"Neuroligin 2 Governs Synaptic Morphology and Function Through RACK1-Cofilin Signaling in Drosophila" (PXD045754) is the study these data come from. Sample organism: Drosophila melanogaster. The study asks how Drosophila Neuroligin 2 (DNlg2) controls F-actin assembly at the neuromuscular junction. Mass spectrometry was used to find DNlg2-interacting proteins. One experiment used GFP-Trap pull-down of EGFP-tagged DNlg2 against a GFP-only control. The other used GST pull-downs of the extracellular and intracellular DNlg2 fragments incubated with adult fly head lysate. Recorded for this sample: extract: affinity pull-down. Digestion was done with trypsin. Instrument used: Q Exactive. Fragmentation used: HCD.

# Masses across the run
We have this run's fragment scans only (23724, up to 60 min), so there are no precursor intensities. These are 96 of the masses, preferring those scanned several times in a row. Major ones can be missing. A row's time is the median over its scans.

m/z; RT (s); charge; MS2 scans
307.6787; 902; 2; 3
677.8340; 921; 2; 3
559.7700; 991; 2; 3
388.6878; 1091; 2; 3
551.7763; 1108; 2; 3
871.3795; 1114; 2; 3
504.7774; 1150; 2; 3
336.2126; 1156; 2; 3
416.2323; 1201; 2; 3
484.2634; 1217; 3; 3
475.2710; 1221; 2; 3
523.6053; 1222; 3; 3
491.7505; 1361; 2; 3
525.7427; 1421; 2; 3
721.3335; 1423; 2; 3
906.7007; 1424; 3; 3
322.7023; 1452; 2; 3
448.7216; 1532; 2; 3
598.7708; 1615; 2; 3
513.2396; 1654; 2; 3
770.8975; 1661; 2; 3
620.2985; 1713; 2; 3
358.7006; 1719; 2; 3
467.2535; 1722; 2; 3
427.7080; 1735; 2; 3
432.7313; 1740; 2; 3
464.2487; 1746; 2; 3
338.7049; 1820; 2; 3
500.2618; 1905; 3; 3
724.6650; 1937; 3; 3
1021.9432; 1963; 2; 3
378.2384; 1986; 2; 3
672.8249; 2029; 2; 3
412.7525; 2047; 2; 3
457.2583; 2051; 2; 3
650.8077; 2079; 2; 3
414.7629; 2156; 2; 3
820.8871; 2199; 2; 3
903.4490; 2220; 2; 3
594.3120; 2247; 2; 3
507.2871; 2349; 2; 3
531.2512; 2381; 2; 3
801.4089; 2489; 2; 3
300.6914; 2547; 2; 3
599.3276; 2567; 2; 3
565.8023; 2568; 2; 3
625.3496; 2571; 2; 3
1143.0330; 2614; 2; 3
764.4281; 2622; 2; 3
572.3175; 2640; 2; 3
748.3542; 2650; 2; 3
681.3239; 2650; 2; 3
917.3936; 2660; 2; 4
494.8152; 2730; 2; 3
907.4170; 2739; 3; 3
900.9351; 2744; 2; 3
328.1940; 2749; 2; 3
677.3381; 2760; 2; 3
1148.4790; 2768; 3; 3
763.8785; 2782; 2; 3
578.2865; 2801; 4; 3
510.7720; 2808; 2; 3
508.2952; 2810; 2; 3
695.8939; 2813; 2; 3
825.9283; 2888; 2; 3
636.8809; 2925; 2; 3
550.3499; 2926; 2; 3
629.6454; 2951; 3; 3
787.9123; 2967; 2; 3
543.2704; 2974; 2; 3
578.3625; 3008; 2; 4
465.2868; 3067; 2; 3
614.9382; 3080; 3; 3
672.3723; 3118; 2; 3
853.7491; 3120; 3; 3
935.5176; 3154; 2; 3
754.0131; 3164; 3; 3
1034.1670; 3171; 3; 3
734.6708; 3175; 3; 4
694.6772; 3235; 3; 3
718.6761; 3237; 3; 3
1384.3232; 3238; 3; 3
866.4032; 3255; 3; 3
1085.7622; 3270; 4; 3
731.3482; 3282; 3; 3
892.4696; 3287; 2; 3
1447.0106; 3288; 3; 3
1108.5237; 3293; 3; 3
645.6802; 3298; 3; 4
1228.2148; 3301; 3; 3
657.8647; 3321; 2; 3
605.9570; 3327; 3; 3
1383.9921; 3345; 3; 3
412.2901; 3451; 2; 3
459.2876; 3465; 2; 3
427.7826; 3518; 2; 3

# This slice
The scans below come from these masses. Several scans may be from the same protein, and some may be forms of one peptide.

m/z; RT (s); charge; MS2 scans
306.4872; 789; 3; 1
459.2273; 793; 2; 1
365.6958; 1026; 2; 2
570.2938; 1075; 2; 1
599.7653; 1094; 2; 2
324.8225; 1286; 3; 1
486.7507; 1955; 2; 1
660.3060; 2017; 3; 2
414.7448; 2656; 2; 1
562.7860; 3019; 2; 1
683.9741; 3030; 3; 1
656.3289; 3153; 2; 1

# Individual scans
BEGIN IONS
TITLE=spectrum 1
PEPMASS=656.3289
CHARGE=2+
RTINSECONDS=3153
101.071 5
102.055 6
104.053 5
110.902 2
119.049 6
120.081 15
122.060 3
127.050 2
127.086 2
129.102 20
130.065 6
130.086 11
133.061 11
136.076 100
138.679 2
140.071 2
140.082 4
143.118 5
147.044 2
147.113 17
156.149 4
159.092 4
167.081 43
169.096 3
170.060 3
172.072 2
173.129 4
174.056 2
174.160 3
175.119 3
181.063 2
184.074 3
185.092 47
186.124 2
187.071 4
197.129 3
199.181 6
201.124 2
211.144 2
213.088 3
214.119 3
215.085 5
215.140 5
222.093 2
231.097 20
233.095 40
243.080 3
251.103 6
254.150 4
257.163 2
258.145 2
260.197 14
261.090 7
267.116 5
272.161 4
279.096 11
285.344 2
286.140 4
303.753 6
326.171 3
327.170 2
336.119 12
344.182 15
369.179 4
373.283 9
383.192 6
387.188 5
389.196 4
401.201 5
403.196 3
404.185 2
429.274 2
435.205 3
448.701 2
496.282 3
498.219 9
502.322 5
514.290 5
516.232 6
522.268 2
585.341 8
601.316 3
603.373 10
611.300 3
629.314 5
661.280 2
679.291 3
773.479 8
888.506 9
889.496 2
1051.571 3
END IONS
Proposed peptide: EMYDGITELIK
Posterior probability: 99%
Close rivals: none found
Source protein: Arginine kinase 1 (Argk1, P48610)
Fragment matches: 102.055 = a1, 104.053 = M immonium, 129.102 = y1-H2O, 130.086 = y1-NH3, 136.076 = Y immonium, 147.113 = y1, 233.095 = a2, 243.080 = b2-H2O, 254.150 = int(GIT-H2O), 260.197 = y2, 261.090 = b2, 272.161 = int(GIT), 286.140 = int(DGI), 326.171 = int(ITE-H2O), 336.119 = int(YDG), 344.182 = int(ITE), 373.283 = y3, 387.188 = int(DGIT), 401.201 = int(GITE), 502.322 = y4, 603.373 = y5, 773.479 = y7, 888.506 = y8, 1051.571 = y9

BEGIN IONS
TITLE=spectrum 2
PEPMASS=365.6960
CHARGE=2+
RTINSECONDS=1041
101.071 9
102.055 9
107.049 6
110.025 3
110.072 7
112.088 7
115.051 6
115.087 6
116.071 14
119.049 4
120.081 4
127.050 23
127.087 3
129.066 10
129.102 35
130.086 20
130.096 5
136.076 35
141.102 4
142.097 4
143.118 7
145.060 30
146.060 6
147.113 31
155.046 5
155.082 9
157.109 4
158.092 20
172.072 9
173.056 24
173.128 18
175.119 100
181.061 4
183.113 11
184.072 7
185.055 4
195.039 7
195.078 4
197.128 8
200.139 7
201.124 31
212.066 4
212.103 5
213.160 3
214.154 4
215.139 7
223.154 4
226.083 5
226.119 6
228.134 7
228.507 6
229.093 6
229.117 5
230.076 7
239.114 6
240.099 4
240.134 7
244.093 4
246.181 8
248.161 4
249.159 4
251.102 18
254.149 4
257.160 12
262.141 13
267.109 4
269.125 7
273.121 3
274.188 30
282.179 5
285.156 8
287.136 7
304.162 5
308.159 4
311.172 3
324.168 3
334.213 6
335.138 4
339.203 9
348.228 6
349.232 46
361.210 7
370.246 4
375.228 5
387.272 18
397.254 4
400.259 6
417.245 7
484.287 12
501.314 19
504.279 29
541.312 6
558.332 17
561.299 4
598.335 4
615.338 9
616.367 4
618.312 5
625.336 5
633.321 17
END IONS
Proposed peptide: NGGDIVR
Posterior probability: 30%
Close rivals: none found
Source protein: HDC13967 (HDC13967, Q6IJY5), if the peptide is right
Fragment matches: 112.088 = R-NH3 immonium, 155.046 = b2-NH3, 157.109 = y1-H2O, 158.092 = y1-NH3, 172.072 = b2, 175.119 = y1, 212.066 = b3-NH3, 229.093 = b3, 230.076 = int(GGD), 257.160 = y2-NH3, 274.188 = y2, 370.246 = y3-NH3, 387.272 = y3, 484.287 = y4-H2O, 541.312 = y5-H2O, 598.335 = y6-H2O

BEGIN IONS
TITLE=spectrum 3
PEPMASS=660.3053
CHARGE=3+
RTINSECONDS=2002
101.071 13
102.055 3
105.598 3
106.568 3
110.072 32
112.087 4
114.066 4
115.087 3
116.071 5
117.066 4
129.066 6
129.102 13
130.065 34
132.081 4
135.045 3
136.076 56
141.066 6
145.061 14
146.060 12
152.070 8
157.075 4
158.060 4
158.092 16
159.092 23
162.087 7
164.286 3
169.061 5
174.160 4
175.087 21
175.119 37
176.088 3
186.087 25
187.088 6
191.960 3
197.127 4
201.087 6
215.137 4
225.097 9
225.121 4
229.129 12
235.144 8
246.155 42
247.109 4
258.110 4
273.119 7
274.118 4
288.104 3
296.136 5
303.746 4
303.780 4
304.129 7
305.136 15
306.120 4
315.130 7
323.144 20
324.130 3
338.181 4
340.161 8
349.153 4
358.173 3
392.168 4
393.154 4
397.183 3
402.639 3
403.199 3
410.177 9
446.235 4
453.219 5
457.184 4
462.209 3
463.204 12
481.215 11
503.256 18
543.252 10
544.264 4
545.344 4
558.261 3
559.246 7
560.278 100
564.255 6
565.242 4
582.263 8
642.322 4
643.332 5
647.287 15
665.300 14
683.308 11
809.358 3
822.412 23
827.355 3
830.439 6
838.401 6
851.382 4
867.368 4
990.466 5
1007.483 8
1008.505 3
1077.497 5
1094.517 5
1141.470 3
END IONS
Proposed peptide: none found

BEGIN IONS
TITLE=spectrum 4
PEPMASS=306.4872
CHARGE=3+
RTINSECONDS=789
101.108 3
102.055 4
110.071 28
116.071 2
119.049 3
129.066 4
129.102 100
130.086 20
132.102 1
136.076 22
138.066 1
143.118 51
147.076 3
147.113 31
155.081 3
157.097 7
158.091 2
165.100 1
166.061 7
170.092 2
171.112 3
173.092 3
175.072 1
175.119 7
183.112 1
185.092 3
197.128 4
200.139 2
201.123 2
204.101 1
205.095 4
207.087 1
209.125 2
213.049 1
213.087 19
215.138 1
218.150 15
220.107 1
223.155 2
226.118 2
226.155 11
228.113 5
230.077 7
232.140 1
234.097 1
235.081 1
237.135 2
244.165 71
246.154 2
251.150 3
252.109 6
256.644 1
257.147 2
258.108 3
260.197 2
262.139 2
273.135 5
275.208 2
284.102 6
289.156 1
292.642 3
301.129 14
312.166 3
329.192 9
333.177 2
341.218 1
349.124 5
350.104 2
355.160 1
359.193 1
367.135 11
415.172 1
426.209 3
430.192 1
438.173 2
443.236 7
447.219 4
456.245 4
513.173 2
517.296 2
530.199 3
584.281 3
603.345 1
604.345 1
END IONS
Proposed peptide: GIYHNDAK
Posterior probability: 99%
Close rivals: none found
Source protein: Arginine kinase 1 (Argk1, P48610)
Fragment matches: 101.108 = K immonium, 110.071 = H immonium, 129.102 = y1-H2O, 130.086 = y1-NH3, 136.076 = Y immonium, 143.118 = a2, 147.113 = y1, 171.112 = b2, 200.139 = y2-H2O, 201.123 = y2-NH3, 218.150 = y2, 292.642 = y5^2, 333.177 = y3, 367.135 = int(HND), 415.172 = int(YHN), 430.192 = y4-NH3, 438.173 = int(HNDA), 447.219 = y4, 530.199 = int(YHND), 584.281 = y5

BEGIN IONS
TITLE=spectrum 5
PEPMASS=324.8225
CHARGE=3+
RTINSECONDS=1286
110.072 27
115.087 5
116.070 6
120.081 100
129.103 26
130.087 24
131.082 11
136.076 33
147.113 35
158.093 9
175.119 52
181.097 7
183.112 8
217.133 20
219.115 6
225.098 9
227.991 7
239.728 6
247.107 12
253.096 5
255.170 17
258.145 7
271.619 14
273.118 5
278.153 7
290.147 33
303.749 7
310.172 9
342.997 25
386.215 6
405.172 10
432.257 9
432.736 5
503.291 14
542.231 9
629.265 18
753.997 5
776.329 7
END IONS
Proposed peptide: VPFSHDDR
Posterior probability: 99%
Close rivals: none found
Source protein: Arginine kinase 1 (Argk1, P48610)
Fragment matches: 110.072 = H immonium, 120.081 = F immonium, 158.093 = y1-NH3, 175.119 = y1, 225.098 = int(SH), 271.619 = y4^2, 273.118 = y2-NH3, 290.147 = y2, 405.172 = y3, 542.231 = y4, 629.265 = y5, 776.329 = y6

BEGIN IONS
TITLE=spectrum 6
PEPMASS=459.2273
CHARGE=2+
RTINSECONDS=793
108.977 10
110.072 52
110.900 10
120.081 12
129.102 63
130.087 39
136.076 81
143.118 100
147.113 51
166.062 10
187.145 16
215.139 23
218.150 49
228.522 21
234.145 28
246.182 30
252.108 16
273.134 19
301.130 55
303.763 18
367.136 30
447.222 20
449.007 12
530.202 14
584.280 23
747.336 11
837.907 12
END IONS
Same neutral mass as scan 4, at another charge and at about the same time. Recurring here: scan 4's y1, y2, y4 and y5.
Proposed peptide: GIYHNDAK
Posterior probability: 99%
Close rivals: none found
Source protein: Arginine kinase 1 (Argk1, P48610)
Fragment matches: 110.072 = H immonium, 129.102 = y1-H2O, 130.087 = y1-NH3, 136.076 = Y immonium, 143.118 = a2, 147.113 = y1, 218.150 = y2, 252.108 = int(HN), 273.134 = int(YH-CO), 301.130 = int(YH), 367.136 = int(HND), 447.222 = y4, 530.202 = int(YHND), 584.280 = y5, 747.336 = y6

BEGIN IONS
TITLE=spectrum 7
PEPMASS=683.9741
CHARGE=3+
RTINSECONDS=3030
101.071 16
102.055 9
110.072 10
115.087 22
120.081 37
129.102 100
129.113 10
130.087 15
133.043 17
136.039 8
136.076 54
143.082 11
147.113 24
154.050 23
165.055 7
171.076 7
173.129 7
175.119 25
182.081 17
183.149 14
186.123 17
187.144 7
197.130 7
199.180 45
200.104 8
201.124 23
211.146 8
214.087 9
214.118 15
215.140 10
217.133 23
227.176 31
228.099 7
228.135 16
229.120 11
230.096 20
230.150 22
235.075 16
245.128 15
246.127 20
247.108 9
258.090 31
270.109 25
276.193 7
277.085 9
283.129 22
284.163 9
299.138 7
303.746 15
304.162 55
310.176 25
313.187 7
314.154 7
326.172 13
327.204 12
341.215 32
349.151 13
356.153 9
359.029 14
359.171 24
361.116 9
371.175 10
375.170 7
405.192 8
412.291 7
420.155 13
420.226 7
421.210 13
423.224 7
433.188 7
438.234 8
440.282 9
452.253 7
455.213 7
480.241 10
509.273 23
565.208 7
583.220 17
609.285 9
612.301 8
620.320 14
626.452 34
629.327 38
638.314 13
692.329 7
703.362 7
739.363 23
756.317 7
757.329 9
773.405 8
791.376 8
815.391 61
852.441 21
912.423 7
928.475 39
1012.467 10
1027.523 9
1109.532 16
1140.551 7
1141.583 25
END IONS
Proposed peptide: SM[Oxidation]QGYPFNPC[Carbamidomethyl]LTEAQYK
Posterior probability: 99%
Close rivals: none found
Source protein: Arginine kinase 1 (Argk1, P48610)
Fragment matches: 101.071 = Q immonium, 102.055 = E immonium, 120.081 = F immonium, 129.102 = y1-H2O, 130.087 = y1-NH3, 133.043 = C(cam) immonium, 136.076 = Y immonium, 147.113 = y1, 171.076 = b2-CH4SO, 235.075 = b2, 299.138 = b3-CH4SO, 310.176 = y2, 349.151 = int(QGY), 359.171 = int(PFN), 371.175 = int(PC[Carbamidomethyl]L), 375.170 = int(C[Carbamidomethyl]LT), 420.155 = b4, 420.226 = y3-H2O, 421.210 = y3-NH3, 438.234 = y3, 509.273 = y4, 565.208 = b5-H2O, 583.220 = b5, 638.314 = y5, 739.363 = y6, 852.441 = y7, 1012.467 = y8, 1109.532 = y9

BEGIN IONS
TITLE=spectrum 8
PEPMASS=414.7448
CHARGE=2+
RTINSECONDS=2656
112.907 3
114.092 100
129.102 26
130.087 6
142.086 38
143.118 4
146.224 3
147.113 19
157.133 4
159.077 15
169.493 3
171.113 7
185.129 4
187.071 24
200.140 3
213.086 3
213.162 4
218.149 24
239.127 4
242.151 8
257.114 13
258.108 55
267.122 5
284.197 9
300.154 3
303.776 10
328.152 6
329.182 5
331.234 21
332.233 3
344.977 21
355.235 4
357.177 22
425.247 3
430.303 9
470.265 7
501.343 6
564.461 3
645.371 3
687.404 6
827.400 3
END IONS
Proposed peptide: [Acetyl]-VDAAVLAK
Posterior probability: 99%
Close rivals: none found
Source protein: Arginine kinase 1 (Argk1, P48610)
Fragment matches: 114.092 = a1, 129.102 = y1-H2O, 130.087 = y1-NH3, 142.086 = b1, 143.118 = int(AV-CO), 147.113 = y1, 157.133 = int(LA-CO), 159.077 = int(DA-CO), 171.113 = int(AV), 185.129 = int(LA), 187.071 = int(DA), 200.140 = y2-H2O, 218.149 = y2, 242.151 = int(AAV), 257.114 = b2, 258.108 = int(DAA), 284.197 = int(AVL), 300.154 = a3, 328.152 = b3, 331.234 = y3, 355.235 = int(AAVL), 357.177 = int(DAAV), 430.303 = y4, 501.343 = y5, 687.404 = y7

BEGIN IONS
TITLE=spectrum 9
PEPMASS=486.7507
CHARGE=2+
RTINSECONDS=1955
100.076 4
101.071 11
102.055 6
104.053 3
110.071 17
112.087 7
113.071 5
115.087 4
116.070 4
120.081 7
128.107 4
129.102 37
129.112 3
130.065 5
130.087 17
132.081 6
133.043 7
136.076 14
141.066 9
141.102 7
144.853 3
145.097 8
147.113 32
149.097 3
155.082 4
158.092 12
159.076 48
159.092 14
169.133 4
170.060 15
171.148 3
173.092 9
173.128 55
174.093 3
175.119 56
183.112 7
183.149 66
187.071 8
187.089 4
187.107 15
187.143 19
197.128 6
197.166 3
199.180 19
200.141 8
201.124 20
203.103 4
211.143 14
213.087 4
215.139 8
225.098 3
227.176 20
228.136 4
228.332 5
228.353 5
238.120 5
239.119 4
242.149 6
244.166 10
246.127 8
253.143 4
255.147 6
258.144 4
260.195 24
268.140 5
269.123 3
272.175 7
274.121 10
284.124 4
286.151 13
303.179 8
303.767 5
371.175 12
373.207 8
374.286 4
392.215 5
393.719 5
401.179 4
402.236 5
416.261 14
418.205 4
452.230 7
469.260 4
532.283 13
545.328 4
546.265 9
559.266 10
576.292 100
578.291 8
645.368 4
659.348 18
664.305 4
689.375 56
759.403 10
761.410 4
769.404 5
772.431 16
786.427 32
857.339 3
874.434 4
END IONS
Proposed peptide: DAPIC[Carbamidomethyl]LQR
Posterior probability: 99%
Close rivals: none found
Source protein: Carboxylic ester hydrolase (CG6414-RA, T2FFQ3)
Fragment matches: 101.071 = Q immonium, 112.087 = R-NH3 immonium, 129.112 = R immonium, 133.043 = C(cam) immonium, 158.092 = y1-NH3, 159.076 = a2, 175.119 = y1, 187.071 = b2, 284.124 = b3, 286.151 = y2-NH3, 303.179 = y2, 371.175 = int(PIC[Carbamidomethyl]), 393.719 = y6^2, 416.261 = y3, 559.266 = y4-NH3, 576.292 = y4, 689.375 = y5, 769.404 = y6-NH3, 786.427 = y6

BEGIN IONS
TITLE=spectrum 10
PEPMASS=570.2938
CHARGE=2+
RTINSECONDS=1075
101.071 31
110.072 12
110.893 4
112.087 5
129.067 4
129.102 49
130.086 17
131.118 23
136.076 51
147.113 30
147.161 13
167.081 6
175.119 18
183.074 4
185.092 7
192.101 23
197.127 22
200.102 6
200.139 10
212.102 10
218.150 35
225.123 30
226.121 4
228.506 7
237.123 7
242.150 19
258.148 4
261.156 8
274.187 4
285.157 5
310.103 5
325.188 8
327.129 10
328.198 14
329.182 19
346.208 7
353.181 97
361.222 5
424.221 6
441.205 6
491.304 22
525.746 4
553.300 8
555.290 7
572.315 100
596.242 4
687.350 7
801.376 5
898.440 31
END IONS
Proposed peptide: IQPNDPNSVR
Posterior probability: 99%
Close rivals: none found
Source protein: Adenylate cyclase 1 (Adcy1, P32870)
Fragment matches: 101.071 = Q immonium, 112.087 = R-NH3 immonium, 175.119 = y1, 225.123 = b2-NH3, 242.150 = b2, 274.187 = y2, 327.129 = int(PND), 361.222 = y3, 441.205 = y8-NH3^2, 555.290 = y5-NH3, 572.315 = y5, 687.350 = y6, 801.376 = y7, 898.440 = y8

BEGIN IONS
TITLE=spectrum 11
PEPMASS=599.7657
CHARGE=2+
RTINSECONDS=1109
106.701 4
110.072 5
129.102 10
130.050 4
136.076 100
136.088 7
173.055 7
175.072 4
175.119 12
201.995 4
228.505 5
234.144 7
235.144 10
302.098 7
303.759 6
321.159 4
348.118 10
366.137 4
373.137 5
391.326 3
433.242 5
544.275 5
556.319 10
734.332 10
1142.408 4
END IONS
Proposed peptide: unidentified

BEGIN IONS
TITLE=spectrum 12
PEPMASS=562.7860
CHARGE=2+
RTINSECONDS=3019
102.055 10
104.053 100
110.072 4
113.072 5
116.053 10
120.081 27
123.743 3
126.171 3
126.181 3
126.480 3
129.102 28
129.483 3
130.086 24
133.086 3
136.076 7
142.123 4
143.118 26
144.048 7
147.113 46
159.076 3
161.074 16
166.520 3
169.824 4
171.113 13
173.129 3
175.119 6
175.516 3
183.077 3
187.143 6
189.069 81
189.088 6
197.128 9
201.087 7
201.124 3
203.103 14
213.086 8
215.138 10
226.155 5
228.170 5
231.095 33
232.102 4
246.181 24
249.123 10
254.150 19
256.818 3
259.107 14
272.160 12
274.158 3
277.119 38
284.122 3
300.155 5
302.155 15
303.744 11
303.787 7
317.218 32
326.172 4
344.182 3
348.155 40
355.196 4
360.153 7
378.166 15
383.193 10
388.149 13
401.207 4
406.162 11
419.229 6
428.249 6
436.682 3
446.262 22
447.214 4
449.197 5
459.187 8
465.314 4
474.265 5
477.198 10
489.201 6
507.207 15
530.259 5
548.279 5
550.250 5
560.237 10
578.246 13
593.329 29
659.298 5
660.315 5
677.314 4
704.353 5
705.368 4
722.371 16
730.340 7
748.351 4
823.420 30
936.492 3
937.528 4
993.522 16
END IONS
Proposed peptide: MGLTEFEAVK
Posterior probability: 99%
Close rivals: none found
Source protein: Arginine kinase 1 (Argk1, P48610)
Fragment matches: 102.055 = E immonium, 104.053 = M immonium, 120.081 = F immonium, 129.102 = y1-H2O, 130.086 = y1-NH3, 143.118 = int(GL-CO), 147.113 = y1, 161.074 = a2, 171.113 = int(GL), 183.077 = int(EA-H2O), 187.143 = int(LT-CO), 189.069 = b2, 197.128 = int(LT-H2O), 201.087 = int(EA), 203.103 = int(TE-CO), 213.086 = int(TE-H2O), 215.138 = int(LT), 228.170 = y2-H2O, 231.095 = int(TE), 246.181 = y2, 249.123 = int(EF-CO), 254.150 = int(GLT-H2O), 259.107 = int(EF-H2O), 272.160 = int(GLT), 274.158 = a3, 277.119 = int(EF), 300.155 = int(EAV), 302.155 = b3, 317.218 = y3, 326.172 = int(LTE-H2O), 344.182 = int(LTE), 348.155 = int(FEA), 360.153 = int(TEF-H2O), 378.166 = int(TEF), 388.149 = int(EFE-H2O), 406.162 = int(EFE), 428.249 = y4-H2O, 446.262 = y4, 477.198 = int(EFEA), 507.207 = int(TEFE), 593.329 = y5, 722.371 = y6, 823.420 = y7, 993.522 = y9

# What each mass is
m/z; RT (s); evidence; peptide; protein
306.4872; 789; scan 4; GIYHNDAK; Argk1
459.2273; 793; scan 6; GIYHNDAK; Argk1
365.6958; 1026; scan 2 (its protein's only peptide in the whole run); NGGDIVR (only a guess); HDC13967 (Q6IJY5), if the peptide is right (rests on one peptide)
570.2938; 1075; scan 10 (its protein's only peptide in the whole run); IQPNDPNSVR; Adcy1 (rests on one peptide)
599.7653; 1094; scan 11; unknown; -
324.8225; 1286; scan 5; VPFSHDDR; Argk1
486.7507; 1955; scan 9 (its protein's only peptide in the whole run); DAPIC[Carbamidomethyl]LQR; Carboxylic ester hydrolase (T2FFQ3) (rests on one peptide)
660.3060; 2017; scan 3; unknown; -
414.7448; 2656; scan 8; [Acetyl]-VDAAVLAK; Argk1
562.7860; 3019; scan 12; MGLTEFEAVK; Argk1
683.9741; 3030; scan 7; SM[Oxidation]QGYPFNPC[Carbamidomethyl]LTEAQYK; Argk1
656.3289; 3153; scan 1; EMYDGITELIK; Argk1

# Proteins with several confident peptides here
- Scans 1, 4, 5, 6, 7, 8 and 12: 6 peptides of Arginine kinase 1 (Argk1, P48610). These scans cover residues 2-9, 130-146, 209-216, 257-264 and 331-351 of its 356 residues.